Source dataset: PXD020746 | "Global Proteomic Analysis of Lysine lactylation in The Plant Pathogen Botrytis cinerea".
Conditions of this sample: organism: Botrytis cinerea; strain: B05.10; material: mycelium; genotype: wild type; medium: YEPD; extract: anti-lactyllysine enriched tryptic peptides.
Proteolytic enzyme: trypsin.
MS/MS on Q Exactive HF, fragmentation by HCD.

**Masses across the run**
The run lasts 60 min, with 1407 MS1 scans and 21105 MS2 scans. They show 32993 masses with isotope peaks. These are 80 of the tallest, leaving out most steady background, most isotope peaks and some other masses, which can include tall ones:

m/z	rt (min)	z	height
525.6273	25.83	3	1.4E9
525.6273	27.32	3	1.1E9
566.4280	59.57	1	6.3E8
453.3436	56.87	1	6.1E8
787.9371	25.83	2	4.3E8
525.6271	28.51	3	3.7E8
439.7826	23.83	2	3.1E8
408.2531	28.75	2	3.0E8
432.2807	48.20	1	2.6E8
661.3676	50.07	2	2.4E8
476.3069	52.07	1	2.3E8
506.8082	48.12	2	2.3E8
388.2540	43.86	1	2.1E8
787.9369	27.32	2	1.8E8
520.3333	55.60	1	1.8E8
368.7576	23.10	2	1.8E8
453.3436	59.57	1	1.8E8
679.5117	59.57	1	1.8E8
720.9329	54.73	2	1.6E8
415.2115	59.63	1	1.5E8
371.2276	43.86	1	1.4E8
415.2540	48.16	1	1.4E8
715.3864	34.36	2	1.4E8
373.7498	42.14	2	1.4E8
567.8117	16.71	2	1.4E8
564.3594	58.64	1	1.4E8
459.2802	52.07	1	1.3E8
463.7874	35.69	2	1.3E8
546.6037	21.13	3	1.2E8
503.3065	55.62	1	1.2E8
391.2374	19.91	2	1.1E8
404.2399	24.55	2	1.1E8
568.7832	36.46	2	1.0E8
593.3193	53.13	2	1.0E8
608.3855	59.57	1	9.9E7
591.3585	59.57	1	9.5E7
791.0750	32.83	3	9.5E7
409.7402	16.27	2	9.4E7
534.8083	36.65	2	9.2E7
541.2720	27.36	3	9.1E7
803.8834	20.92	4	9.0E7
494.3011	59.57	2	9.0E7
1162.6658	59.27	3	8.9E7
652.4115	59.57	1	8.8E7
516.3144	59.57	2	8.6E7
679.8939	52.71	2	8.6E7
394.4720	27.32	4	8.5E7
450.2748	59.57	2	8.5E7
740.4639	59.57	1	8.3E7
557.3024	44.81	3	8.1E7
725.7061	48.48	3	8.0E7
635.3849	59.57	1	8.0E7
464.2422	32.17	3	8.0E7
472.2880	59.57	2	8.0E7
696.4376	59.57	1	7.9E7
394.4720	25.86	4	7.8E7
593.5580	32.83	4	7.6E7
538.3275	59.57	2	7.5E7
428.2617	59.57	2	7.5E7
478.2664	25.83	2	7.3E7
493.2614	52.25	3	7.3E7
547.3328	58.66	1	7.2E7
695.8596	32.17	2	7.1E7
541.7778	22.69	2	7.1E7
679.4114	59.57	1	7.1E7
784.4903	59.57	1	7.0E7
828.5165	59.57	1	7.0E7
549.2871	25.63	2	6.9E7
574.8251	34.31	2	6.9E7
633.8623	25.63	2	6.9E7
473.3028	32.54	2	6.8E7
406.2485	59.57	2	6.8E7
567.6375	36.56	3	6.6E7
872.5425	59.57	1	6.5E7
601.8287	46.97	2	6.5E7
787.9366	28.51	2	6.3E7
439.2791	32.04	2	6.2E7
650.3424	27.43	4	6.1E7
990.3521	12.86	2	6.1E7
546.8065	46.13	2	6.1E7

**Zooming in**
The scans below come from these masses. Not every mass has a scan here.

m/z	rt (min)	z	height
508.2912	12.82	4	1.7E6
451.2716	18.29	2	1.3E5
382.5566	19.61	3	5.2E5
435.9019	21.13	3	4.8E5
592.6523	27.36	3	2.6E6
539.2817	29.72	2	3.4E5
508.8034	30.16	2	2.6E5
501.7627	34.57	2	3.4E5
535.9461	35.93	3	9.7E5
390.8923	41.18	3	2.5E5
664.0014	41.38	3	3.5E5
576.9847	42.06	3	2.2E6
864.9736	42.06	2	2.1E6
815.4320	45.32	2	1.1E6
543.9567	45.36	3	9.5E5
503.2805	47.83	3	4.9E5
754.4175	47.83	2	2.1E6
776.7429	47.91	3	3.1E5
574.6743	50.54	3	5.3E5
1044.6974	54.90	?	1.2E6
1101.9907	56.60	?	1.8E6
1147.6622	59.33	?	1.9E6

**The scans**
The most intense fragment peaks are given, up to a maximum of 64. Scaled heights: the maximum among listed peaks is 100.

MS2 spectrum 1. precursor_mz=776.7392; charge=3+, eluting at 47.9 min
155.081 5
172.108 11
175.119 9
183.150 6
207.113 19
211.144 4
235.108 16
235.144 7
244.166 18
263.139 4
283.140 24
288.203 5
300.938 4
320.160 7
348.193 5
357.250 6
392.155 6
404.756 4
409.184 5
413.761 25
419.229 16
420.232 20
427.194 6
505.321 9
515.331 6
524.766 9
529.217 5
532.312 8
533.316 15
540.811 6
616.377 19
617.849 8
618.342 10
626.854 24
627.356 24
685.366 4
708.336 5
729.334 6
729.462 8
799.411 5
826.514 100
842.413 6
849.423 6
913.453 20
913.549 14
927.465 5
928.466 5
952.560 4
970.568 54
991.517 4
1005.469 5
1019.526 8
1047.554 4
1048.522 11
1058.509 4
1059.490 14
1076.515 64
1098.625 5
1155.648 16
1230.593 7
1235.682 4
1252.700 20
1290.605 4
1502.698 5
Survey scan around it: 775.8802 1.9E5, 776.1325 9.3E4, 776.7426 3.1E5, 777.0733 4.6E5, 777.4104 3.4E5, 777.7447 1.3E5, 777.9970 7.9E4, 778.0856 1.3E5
Fragment assignments: y(1) +R = 175.119 | y(2) +I = 288.203 | y(4) +NI = 515.331 | y(5) +T = 616.377 | y(6) +L = 729.462 | y(7) +P = 826.514 | y(7)++ = 413.761 | y(8) +S = 913.549 | y(9) +G = 970.568 | y(10) +Q = 1098.625 | y(11) +G = 1155.648 | y(12) +P = 1252.700 | y(12)++ = 626.854 | y(19)++ = 1047.554 | b(2) +AY = 235.108 | b(3) +L = 348.193 | b(6) +SLH = 685.366 | b(7) +N = 799.411 | b(8) +N = 913.453 | b(9) +Y = 1076.515 | b(11) +PG = 1230.593 | b(13)++ +QG = 708.336 | b(14) +S = 1502.698 | y(7)-H2O++ = 404.756 | y(9)-H2O = 952.560 | y(10)-H2O++ = 540.811 | y(12)-NH3 = 1235.682 | y(12)-H2O++ = 617.849 | y(12)-NH3++ = 618.342 | b(9)-H2O = 1058.509 | b(9)-NH3 = 1059.490 | a(2) = 207.113 | a(9) = 1048.522 | int. PG = 155.081 | int. PL-CO = 183.150 | int. PL = 211.144 | int. PGQ = 283.140 | int. NNY = 392.155 | int. PGQGS = 427.194 | int. HNNY = 529.217 | y(12)++ isotope = 627.356
First choice: AYLSLHNNYPGQGSPLTNIIR, secure

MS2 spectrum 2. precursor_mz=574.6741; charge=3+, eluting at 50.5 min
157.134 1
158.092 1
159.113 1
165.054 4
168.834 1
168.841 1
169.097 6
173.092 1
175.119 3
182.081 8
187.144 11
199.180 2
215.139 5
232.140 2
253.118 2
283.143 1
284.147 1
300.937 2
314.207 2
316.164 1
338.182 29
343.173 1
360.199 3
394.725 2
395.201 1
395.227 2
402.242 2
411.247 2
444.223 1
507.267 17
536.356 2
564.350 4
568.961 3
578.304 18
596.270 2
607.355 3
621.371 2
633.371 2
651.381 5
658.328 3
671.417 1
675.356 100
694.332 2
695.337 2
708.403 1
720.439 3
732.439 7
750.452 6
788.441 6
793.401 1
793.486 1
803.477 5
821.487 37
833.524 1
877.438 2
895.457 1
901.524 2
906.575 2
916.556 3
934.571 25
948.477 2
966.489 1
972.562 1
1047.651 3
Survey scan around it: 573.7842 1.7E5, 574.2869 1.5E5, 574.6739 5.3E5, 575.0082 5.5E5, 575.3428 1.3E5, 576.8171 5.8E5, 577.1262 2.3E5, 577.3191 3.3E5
Fragment assignments: y(1) +R = 175.119 | y(2) +G = 232.140 | y(3) +Q = 360.199 | y(4) +F = 507.267 | y(5) +A = 578.304 | y(6) +P = 675.356 | y(6)++ = 338.182 | y(7) +L = 788.441 | y(7)++ = 394.725 | y(8) +I = 901.524 | y(9) +A = 972.562 | b(2) +TI = 215.139 | b(3) +V = 314.207 | b(5) +LH = 564.350 | b(6) +S = 651.381 | b(7) +V = 750.452 | b(8) +A = 821.487 | b(8)++ = 411.247 | b(9) +I = 934.571 | b(10) +L = 1047.651 | y(1)-NH3 = 158.092 | y(3)-NH3 = 343.173 | y(6)-NH3 = 658.328 | b(6)-H2O = 633.371 | b(7)-H2O = 732.439 | b(8)-H2O = 803.477 | b(8)-H2O++ = 402.242 | b(9)-H2O = 916.556 | a(2) = 187.144 | a(5) = 536.356 | a(8) = 793.486 | a(9) = 906.575 | int. PA = 169.097 | int. PAF = 316.164 | int. HSVA = 395.201 | int. PAFQ = 444.223
First choice: TIVLHSVAILPAFQGR, secure

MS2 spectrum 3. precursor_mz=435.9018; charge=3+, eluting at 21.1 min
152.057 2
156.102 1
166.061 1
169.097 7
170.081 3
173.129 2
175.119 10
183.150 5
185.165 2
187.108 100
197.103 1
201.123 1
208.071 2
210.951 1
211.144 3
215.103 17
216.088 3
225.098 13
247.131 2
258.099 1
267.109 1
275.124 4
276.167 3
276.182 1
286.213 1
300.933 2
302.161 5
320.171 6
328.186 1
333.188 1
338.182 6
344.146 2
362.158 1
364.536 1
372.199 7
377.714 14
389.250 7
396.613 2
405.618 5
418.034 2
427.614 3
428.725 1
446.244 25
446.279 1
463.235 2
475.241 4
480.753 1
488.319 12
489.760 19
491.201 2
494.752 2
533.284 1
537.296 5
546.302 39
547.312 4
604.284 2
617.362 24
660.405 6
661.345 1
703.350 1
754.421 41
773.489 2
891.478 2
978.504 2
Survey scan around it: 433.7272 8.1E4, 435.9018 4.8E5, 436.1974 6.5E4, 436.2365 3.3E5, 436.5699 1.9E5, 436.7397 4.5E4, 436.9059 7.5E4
Fragment assignments: y(1) +R = 175.119 | y(2) +T = 276.167 | y(3) +L = 389.250 | y(4) +V = 488.319 | y(5) +E = 617.362 | y(6) +H = 754.421 | y(6)++ = 377.714 | y(7) +H = 891.478 | y(7)++ = 446.244 | y(8) +S = 978.504 | y(8)++ = 489.760 | y(9)++ +L = 546.302 | y(9)+++ = 364.536 | b(2) +DV = 215.103 | b(3) +L = 328.186 | y(8)-H2O++ = 480.753 | y(9)-H2O++ = 537.296 | a(2) = 187.108 | int. LS-CO = 173.129 | int. SH-CO = 197.103 | int. LS = 201.123 | int. SH = 225.098 | int. HH-CO = 247.131 | int. HE = 267.109 | int. HH = 275.124 | int. LSH-H2O = 320.171 | int. LSH = 338.182 | int. SHH-H2O = 344.146 | int. SHH = 362.158 | int. LSHH = 475.241 | int. SHHE = 491.201
First choice: DVLSHHEVLTR, secure

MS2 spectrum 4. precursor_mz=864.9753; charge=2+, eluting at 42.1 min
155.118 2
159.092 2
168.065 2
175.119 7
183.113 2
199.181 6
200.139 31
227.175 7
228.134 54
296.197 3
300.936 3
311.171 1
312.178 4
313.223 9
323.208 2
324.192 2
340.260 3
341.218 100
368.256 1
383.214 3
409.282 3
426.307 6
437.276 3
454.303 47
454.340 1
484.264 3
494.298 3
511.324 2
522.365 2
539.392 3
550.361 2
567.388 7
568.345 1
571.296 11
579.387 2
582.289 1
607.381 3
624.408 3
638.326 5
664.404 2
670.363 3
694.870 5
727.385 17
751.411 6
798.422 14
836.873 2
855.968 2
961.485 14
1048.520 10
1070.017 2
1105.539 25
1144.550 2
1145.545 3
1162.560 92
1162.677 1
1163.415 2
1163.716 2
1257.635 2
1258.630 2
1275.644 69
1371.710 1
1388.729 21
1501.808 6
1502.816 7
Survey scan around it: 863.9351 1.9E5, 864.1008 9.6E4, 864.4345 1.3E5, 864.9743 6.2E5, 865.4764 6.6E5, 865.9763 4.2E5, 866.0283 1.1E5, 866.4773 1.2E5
Fragment assignments: y(1) +R = 175.119 | y(2) +H = 312.178 | y(3) +A = 383.214 | y(4) +T = 484.264 | y(5) +S = 571.296 | y(6) +V = 670.363 | y(7) +G = 727.385 | y(8) +A = 798.422 | y(9) +Y = 961.485 | y(10) +S = 1048.520 | y(11) +G = 1105.539 | y(12) +G = 1162.560 | y(13) +L = 1275.644 | y(13)++ = 638.326 | y(14) +I = 1388.729 | y(14)++ = 694.870 | y(15) +L = 1501.808 | y(15)++ = 751.411 | b(2) +NI = 228.134 | b(3) +L = 341.218 | b(4) +I = 454.303 | b(5) +L = 567.388 | b(6) +G = 624.408 | y(12)-H2O = 1144.550 | y(13)-H2O = 1257.635 | y(14)-NH3 = 1371.710 | b(3)-H2O = 323.208 | b(3)-NH3 = 324.192 | b(4)-NH3 = 437.276 | b(5)-NH3 = 550.361 | b(6)-NH3 = 607.381 | b(7)-NH3 = 664.404 | a(2) = 200.139 | a(3) = 313.223 | a(4) = 426.307 | a(5) = 539.392 | parent-H2O++ = 855.968 | int. IL-CO = 199.181 | int. IL = 227.175 | int. ILI = 340.260 | y(12)-H2O isotope = 1145.545 | y(13)-H2O isotope = 1258.630 | y(15) isotope = 1502.816
First choice: NILILGGSYAGVSTAHR, secure

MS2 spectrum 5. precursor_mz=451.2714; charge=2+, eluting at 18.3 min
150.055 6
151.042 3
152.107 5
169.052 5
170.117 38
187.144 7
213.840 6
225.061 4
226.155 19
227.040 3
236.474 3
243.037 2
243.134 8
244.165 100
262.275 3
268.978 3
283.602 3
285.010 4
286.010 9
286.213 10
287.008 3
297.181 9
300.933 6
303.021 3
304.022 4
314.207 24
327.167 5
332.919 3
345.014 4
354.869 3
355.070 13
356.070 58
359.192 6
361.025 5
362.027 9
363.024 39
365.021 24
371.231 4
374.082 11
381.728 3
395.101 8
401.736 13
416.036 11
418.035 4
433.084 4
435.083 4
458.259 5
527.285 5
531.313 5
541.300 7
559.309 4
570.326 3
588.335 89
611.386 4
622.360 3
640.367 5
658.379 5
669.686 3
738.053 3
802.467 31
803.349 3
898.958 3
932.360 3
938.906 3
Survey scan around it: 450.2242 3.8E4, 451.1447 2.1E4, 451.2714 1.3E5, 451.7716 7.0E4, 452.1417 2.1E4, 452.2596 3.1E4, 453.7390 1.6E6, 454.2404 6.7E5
Fragment assignments: y(2) +PK = 244.165 | y(5) +SSI = 531.313 | y(6) +G = 588.335 | y(7) +K[hydroxyisobutyryl] = 802.467 | y(7)++ = 401.736 | b(2) +VK[hydroxyisobutyryl] = 314.207 | b(3) +G = 371.231 | b(4) +S = 458.259 | b(6) +SI = 658.379 | y(2)-H2O = 226.155 | y(6)-H2O = 570.326 | b(2)-NH3 = 297.181 | b(5)-H2O = 527.285 | b(6)-H2O = 640.367 | a(2) = 286.213 | int. K[hydroxyisobutyryl]GS = 359.192
First choice: VK[hydroxyisobutyryl]GSSIPK, probable

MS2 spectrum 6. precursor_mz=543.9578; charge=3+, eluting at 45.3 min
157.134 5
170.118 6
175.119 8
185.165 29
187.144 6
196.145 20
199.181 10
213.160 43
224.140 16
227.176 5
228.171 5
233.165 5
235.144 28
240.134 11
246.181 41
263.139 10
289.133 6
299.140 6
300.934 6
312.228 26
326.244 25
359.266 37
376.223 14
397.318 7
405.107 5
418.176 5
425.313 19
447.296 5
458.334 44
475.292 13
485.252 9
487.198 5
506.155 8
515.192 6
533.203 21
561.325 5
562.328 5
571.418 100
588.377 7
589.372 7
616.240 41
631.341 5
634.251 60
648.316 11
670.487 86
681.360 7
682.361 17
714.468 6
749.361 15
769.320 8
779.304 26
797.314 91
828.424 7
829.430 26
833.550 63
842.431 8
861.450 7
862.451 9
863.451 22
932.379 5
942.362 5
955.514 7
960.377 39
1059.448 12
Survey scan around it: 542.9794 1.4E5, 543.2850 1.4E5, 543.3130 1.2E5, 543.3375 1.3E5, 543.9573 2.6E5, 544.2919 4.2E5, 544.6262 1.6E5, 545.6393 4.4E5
Fragment assignments: y(2) +VK = 246.181 | y(3) +I = 359.266 | y(4) +V = 458.334 | y(5) +L = 571.418 | y(6) +V = 670.487 | y(7) +Y = 833.550 | b(2) +KC[Carbamidomethyl] = 289.133 | b(3) +E = 418.176 | b(4) +D = 533.203 | b(5) +T = 634.251 | b(6) +Y = 797.314 | b(7) +Y = 960.377 | b(8) +V = 1059.448 | y(2)-H2O = 228.171 | b(4)-H2O = 515.192 | b(5)-H2O = 616.240 | b(6)-H2O = 779.304 | b(7)-H2O = 942.362 | a(6) = 769.320 | a(7) = 932.379 | int. VL-CO = 185.165 | int. VL = 213.160 | int. YV-CO = 235.144 | int. YV = 263.139 | int. VLV = 312.228 | int. LVI = 326.244 | int. YVL = 376.223 | int. C[Carbamidomethyl]ED = 405.107 | int. VLVI = 425.313 | int. YVLV = 475.292 | int. C[Carbamidomethyl]EDT = 506.155
First choice: KC[Carbamidomethyl]EDTYYVLVIVK, secure

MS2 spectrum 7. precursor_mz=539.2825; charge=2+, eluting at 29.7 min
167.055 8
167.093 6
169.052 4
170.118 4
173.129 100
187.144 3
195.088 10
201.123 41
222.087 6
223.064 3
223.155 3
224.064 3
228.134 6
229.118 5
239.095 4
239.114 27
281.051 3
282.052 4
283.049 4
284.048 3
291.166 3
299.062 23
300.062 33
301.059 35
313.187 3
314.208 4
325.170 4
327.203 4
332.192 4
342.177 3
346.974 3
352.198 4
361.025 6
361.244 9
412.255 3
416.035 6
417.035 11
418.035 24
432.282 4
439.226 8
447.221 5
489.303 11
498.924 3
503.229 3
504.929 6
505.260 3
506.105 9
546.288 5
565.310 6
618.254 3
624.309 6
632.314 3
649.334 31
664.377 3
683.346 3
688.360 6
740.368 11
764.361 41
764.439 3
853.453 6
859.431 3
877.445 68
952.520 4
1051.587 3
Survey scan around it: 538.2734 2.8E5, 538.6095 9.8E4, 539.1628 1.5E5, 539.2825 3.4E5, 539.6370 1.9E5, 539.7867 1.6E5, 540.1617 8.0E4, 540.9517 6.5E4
Fragment assignments: y(2) +K[hydroxyisobutyryl]K = 361.244 | y(3) +A = 432.282 | y(4) +G = 489.303 | y(5) +C[Carbamidomethyl] = 649.334 | y(5)++ = 325.170 | y(6) +D = 764.361 | y(7) +L = 877.445 | y(7)++ = 439.226 | b(2) +SI = 201.123 | b(3) +L = 314.208 | y(7)-H2O = 859.431 | a(2) = 173.129 | int. LD = 229.118 | int. C[Carbamidomethyl]GAK[hydroxyisobutyryl] = 503.229
First choice: SILDC[Carbamidomethyl]GAK[hydroxyisobutyryl]K, probable; alternatively SILDC[Carbamidomethyl]GAKK[hydroxyisobutyryl], outside chance
Positional isomers that this scan does not fully resolve.

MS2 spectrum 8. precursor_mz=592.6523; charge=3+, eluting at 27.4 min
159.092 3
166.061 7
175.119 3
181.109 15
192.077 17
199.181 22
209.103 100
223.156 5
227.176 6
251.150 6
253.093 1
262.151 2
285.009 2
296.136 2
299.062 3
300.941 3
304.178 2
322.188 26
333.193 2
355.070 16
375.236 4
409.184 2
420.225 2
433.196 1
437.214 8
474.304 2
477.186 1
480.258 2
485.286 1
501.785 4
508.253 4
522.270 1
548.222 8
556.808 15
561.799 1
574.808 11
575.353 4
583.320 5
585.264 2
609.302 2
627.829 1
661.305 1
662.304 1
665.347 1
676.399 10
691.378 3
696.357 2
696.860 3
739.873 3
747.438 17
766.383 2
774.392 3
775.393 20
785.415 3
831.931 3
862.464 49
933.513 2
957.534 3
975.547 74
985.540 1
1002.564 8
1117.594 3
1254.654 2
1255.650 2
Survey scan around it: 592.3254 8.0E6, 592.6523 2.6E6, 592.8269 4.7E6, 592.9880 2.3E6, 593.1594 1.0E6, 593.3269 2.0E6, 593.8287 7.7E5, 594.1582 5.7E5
Fragment assignments: y(2) +WK = 333.193 | y(3) +S = 420.225 | y(6) +GTL = 691.378 | y(8) +PK[hydroxyisobutyryl] = 1002.564 | y(8)++ = 501.785 | y(9) +D = 1117.594 | y(10) +H = 1254.654 | y(10)++ = 627.829 | y(11)++ +H = 696.357 | y(12)++ +S = 739.873 | y(13)++ +A = 775.393 | y(14)++ +I = 831.931 | b(2) +II = 227.176 | b(7) = 774.392 | y(8)-NH3 = 985.540 | y(13)-H2O++ = 766.383 | a(2) = 199.181 | immonium W = 159.092 | y(11)++ isotope = 696.860 | y(10) isotope = 1255.650
First choice: IIASHHDPK[hydroxyisobutyryl]GTLSWK, probable

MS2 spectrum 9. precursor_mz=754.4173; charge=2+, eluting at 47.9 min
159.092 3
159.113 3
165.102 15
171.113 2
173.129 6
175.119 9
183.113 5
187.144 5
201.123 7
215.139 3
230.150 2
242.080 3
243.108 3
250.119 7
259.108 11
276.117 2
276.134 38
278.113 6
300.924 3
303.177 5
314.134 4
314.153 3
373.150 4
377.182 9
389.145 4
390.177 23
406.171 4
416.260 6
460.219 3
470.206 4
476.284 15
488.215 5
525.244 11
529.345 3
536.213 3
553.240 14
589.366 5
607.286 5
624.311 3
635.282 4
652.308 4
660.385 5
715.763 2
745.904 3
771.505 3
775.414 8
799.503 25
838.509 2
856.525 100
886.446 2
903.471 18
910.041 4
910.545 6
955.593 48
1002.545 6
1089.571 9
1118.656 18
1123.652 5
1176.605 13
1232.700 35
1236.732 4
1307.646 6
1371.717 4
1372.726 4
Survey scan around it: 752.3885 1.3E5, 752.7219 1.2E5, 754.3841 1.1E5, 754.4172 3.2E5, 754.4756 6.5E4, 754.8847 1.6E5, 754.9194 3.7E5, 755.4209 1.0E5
Fragment assignments: y(1) +R = 175.119 | y(3) +SK[hydroxyisobutyryl] = 476.284 | y(4) +I = 589.366 | y(6) +PL = 799.503 | y(7) +G = 856.525 | y(8) +V = 955.593 | y(9) +Y = 1118.656 | y(10) +N = 1232.700 | b(2) +FQ = 276.134 | b(3) +N = 390.177 | b(4) +Y = 553.240 | b(5) +V = 652.308 | y(7)-H2O = 838.509 | b(2)-NH3 = 259.108 | b(3)-NH3 = 373.150 | b(4)-NH3 = 536.213 | b(5)-NH3 = 635.282 | a(4) = 525.244 | a(5) = 624.311 | parent-NH3++ = 745.904 | int. IS-CO = 173.129 | int. IS-H2O = 183.113 | int. IS = 201.123 | int. QN = 243.108 | int. NY-CO = 250.119 | int. NY = 278.113 | int. NYV = 377.182 | int. QNY = 406.171
First choice: FQNYVGPLISK[hydroxyisobutyryl]R, probable

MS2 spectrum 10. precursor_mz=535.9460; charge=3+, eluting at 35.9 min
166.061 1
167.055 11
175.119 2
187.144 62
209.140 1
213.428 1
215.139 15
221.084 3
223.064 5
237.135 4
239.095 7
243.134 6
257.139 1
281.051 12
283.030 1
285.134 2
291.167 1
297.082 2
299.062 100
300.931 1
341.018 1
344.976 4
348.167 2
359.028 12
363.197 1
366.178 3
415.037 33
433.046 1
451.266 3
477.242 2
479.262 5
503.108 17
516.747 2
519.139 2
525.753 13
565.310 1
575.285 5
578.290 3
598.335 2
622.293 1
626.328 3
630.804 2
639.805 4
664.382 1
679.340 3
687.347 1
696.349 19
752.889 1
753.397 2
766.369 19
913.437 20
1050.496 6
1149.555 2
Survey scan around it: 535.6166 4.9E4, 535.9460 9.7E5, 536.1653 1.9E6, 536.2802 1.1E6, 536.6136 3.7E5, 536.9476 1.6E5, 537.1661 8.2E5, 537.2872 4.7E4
Fragment assignments: y(1) +R = 175.119 | y(3) +TS = 363.197 | y(4) +N = 477.242 | y(5) +T = 578.290 | y(6) +T = 679.340 | y(7) +S = 766.369 | y(8) +F = 913.437 | y(9) +H = 1050.496 | y(9)++ = 525.753 | y(10) +V = 1149.555 | y(10)++ = 575.285 | y(11)++ +E = 639.805 | y(12)++ +L = 696.349 | y(13)++ +L = 752.889 | b(2) +TL = 215.139 | y(9)-H2O++ = 516.747 | y(11)-H2O++ = 630.804 | y(12)-H2O++ = 687.347 | a(2) = 187.144 | int. VH-CO = 209.140 | int. VH = 237.135 | int. LE = 243.134 | int. HF-CO = 257.139 | int. HF = 285.134 | int. EVH-H2O = 348.167 | int. EVH = 366.178 | int. LEVH = 479.262 | y(13)++ isotope = 753.397
First choice: TLLEVHFSTTNTSR, secure

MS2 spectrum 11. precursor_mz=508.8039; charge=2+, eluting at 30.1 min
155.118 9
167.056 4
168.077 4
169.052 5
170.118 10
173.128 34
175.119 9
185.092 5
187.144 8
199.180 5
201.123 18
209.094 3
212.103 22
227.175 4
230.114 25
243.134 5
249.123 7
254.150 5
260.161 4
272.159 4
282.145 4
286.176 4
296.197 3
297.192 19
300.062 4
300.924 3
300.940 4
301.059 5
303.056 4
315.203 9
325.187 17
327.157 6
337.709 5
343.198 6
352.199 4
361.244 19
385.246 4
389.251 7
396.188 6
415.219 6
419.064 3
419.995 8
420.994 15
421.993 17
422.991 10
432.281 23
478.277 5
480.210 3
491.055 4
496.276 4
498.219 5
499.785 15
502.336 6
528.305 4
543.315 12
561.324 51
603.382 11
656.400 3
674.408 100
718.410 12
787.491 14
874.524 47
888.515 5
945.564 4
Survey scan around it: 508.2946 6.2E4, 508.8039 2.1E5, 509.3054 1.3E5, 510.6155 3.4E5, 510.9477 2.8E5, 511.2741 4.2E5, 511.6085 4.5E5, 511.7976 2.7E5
Fragment assignments: y(2) +K[hydroxyisobutyryl]K = 361.244 | y(3) +A = 432.281 | y(4) +E = 561.324 | y(5) +L = 674.408 | y(5)++ = 337.709 | y(6) +I = 787.491 | y(7) +S = 874.524 | y(8) +A = 945.564 | b(3) +AAS = 230.114 | b(4) +I = 343.198 | y(4)-H2O = 543.315 | y(4)-H2O++ = 272.159 | y(5)-H2O = 656.400 | y(6)-H2O++ = 385.246 | b(3)-H2O = 212.103 | b(4)-H2O = 325.187 | a(4) = 315.203 | int. SI-CO = 173.128 | int. IL-CO = 199.180 | int. SI = 201.123 | int. IL = 227.175 | int. LE = 243.134 | int. AK[hydroxyisobutyryl] = 286.176 | int. EAK[hydroxyisobutyryl] = 415.219 | int. LEAK[hydroxyisobutyryl] = 528.305
First choice: AASILEAK[hydroxyisobutyryl]K, favoured; alternatively AASILEAKK[hydroxyisobutyryl], outside chance
Positional isomers that this scan does not fully resolve.

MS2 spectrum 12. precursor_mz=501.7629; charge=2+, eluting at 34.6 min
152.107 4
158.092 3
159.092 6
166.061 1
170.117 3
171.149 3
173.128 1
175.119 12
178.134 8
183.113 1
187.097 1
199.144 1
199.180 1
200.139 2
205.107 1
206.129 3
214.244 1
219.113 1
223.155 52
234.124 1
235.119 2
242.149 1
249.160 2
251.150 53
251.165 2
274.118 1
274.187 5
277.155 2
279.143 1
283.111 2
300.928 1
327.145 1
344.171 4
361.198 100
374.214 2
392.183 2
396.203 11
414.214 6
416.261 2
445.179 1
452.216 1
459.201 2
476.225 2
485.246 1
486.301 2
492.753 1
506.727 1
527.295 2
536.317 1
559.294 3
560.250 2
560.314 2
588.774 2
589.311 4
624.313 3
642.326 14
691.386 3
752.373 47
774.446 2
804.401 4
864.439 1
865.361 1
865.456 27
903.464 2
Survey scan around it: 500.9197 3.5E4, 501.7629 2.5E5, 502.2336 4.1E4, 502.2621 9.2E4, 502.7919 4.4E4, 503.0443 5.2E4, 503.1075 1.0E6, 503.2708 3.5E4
Fragment assignments: y(1) +R = 175.119 | y(2) +W = 361.198 | y(3) +D = 476.225 | y(4) +I = 589.311 | y(5) +Y = 752.373 | y(6) +L = 865.456 | b(2) +HL = 251.150 | b(3) +Y = 414.214 | b(4) +I = 527.295 | b(5) +D = 642.326 | y(1)-NH3 = 158.092 | y(2)-NH3 = 344.171 | y(3)-NH3 = 459.201 | b(3)-H2O = 396.203 | b(5)-H2O = 624.313 | a(2) = 223.155 | parent-H2O++ = 492.753 | int. LY-CO = 249.160 | int. LY = 277.155 | int. YID = 392.183 | immonium W = 159.092
First choice: HLYIDWR, secure

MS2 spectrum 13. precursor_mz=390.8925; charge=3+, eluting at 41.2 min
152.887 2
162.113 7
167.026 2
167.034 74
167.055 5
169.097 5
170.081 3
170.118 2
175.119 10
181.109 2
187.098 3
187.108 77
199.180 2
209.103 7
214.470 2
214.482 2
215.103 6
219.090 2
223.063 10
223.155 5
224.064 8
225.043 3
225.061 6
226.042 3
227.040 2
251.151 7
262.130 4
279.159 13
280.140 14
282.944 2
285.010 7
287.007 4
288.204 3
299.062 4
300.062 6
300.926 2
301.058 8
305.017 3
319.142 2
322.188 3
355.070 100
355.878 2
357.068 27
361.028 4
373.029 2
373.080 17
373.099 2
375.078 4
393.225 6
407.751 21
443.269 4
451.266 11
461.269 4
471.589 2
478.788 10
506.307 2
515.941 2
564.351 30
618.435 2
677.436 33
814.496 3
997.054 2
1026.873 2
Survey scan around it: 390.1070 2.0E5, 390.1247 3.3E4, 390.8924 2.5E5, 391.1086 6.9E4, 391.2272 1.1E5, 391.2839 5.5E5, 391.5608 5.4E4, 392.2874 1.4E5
Fragment assignments: y(1) +R = 175.119 | y(2) +L = 288.204 | y(3) +Y = 451.266 | y(4) +I = 564.351 | y(5) +L = 677.436 | y(6) +H = 814.496 | y(6)++ = 407.751 | y(7)++ +A = 443.269 | y(8)++ +A = 478.788 | b(2) +DV = 215.103 | a(2) = 187.108 | int. AAH = 280.140 | int. AHL = 322.188 | int. AAHL = 393.225
First choice: DVAAHLIYLR, secure

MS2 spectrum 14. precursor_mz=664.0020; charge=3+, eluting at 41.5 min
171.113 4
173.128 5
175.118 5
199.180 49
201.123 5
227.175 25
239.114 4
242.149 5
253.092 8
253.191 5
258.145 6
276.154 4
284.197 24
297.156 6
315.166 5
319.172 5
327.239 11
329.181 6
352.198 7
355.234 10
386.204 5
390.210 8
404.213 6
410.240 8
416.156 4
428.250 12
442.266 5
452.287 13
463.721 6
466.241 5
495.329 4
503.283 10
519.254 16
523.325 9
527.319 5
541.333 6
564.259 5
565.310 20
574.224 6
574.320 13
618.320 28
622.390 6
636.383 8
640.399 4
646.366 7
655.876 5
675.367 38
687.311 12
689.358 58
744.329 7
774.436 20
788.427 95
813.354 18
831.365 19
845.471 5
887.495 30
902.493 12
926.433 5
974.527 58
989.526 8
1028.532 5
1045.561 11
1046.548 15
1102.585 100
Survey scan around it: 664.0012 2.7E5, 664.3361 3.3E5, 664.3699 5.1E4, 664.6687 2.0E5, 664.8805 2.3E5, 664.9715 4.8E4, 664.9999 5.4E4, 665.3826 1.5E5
Fragment assignments: y(2) +EK = 276.154 | y(3) +Q = 404.213 | y(4) +V = 503.283 | y(5) +A = 574.320 | y(6) +T = 675.367 | y(7) +V = 774.436 | y(8) +A = 845.471 | y(9) +G = 902.493 | y(10) +S = 989.526 | y(11) +G = 1046.548 | b(2) +DH = 253.092 | b(3) +Y = 416.156 | b(5) +SA = 574.224 | b(6) +L = 687.311 | b(7) +G = 744.329 | b(8) +S = 831.365 | y(2)-H2O = 258.145 | y(3)-H2O = 386.204 | y(6)-H2O++ = 329.181 | y(11)-H2O = 1028.532 | b(8)-H2O = 813.354 | b(9)-H2O = 926.433 | b(9)-H2O++ = 463.721 | b(12)-H2O++ = 564.259 | int. ALG = 242.149 | int. GSLG = 315.166
First choice: DHYSALGSLGSGAVTAVQEK, secure
Looks chimeric with: LLGASVVAVEAGSR, charge 2, m/z 664.88; its peaks: y(1) = 175.118 | b(2) = 227.175 | b(3) = 284.197 | y(3) = 319.172 | b(4) = 355.234 | y(4) = 390.210 | b(5) = 442.266 | y(5) = 519.254 | b(6) = 541.333 | y(6) = 618.320 | b(7) = 640.399 | y(7) = 689.358 | y(8) = 788.427 | y(9) = 887.495 | y(10) = 974.527 | y(11) = 1045.561 | y(12) = 1102.585

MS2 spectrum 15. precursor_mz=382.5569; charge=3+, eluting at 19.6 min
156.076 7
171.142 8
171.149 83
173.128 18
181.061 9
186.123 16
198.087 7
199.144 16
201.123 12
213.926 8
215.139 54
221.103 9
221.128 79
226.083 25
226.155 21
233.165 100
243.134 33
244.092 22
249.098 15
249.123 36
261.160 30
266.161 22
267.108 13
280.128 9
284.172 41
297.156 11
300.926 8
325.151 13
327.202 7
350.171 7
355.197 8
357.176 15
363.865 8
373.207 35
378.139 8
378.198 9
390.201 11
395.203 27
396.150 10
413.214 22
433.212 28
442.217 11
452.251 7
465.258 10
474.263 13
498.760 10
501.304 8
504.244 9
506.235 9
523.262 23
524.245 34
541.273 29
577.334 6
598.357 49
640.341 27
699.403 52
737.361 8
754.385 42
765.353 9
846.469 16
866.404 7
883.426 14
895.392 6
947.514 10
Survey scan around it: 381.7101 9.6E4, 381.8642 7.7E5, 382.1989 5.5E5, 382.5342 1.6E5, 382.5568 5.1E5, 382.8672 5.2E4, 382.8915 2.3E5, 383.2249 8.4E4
Fragment assignments: y(3) +PEK = 373.207 | y(4) +K = 501.304 | y(5) +P = 598.357 | y(6) +T = 699.403 | y(7) +F = 846.469 | y(8) +T = 947.514 | y(8)++ = 474.263 | b(2) +VV = 199.144 | y(3)-H2O = 355.197 | y(8)-H2O++ = 465.258 | a(2) = 171.149 | int. TPK = 327.202 | int. TFT = 350.171 | int. PKPE = 452.251
First choice: VVTFTPKPEK, probable
Looks chimeric with: FLENVQEHK, charge 3, m/z 381.86; its peaks: b(2) = 261.160 | y(2) = 284.172 | b(3) = 390.201 | y(3) = 413.214 | b(4) = 504.244 | y(4) = 541.273 | y(5) = 640.341 | y(6) = 754.385 | y(7) = 883.426

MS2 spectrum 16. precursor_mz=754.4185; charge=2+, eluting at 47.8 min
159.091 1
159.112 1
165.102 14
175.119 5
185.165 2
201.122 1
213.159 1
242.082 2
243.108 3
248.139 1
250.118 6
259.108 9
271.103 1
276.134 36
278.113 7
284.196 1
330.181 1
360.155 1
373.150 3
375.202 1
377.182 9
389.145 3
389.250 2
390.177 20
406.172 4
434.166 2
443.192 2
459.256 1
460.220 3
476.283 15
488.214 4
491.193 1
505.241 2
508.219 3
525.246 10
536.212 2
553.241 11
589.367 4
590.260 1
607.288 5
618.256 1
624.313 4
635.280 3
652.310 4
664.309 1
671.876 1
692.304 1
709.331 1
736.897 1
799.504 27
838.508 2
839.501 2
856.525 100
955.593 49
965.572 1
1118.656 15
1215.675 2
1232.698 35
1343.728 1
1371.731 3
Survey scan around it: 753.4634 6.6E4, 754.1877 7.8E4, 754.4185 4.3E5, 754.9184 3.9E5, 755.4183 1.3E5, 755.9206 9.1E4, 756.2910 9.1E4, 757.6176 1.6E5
The same precursor as scan 9 and at about the same time. The peaks in common include scan 9's y(1), y(3), y(4), y(6), y(7), y(8), y(9) and y(10).
Fragment assignments: y(1) +R = 175.119 | y(2) +K[hydroxyisobutyryl] = 389.250 | y(3) +S = 476.283 | y(4) +I = 589.367 | y(6) +PL = 799.504 | y(7) +G = 856.525 | y(8) +V = 955.593 | y(9) +Y = 1118.656 | y(10) +N = 1232.698 | b(2) +FQ = 276.134 | b(3) +N = 390.177 | b(4) +Y = 553.241 | b(5) +V = 652.310 | b(6) +G = 709.331 | y(3)-NH3 = 459.256 | y(7)-H2O = 838.508 | y(7)-NH3 = 839.501 | y(10)-NH3 = 1215.675 | y(11)-NH3 = 1343.728 | y(11)-H2O++ = 671.876 | b(2)-NH3 = 259.108 | b(3)-NH3 = 373.150 | b(4)-NH3 = 536.212 | b(5)-NH3 = 635.280 | b(6)-NH3 = 692.304 | a(2) = 248.139 | a(4) = 525.246 | a(5) = 624.313 | int. IS = 201.122 | int. QN = 243.108 | int. NY-CO = 250.118 | int. NY = 278.113 | int. NYV = 377.182 | int. QNY = 406.172 | int. QNYV = 505.241
First choice: FQNYVGPLISK[hydroxyisobutyryl]R, probable

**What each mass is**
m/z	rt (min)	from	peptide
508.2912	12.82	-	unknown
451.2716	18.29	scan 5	VK[hydroxyisobutyryl]GSSIPK
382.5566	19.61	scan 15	VVTFTPKPEK
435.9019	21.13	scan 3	DVLSHHEVLTR
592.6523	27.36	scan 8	IIASHHDPK[hydroxyisobutyryl]GTLSWK
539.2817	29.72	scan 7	SILDC[Carbamidomethyl]GAK[hydroxyisobutyryl]K (site uncertain)
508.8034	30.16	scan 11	AASILEAK[hydroxyisobutyryl]K (site uncertain)
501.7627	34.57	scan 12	HLYIDWR
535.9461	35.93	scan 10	TLLEVHFSTTNTSR
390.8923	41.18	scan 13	DVAAHLIYLR
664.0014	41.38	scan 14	DHYSALGSLGSGAVTAVQEK
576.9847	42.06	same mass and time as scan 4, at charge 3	NILILGGSYAGVSTAHR
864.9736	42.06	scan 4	NILILGGSYAGVSTAHR
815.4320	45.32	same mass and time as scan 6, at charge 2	KC[Carbamidomethyl]EDTYYVLVIVK
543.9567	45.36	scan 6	KC[Carbamidomethyl]EDTYYVLVIVK
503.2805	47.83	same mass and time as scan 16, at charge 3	FQNYVGPLISK[hydroxyisobutyryl]R
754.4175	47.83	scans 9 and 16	FQNYVGPLISK[hydroxyisobutyryl]R
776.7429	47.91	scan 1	AYLSLHNNYPGQGSPLTNIIR
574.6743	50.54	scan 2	TIVLHSVAILPAFQGR
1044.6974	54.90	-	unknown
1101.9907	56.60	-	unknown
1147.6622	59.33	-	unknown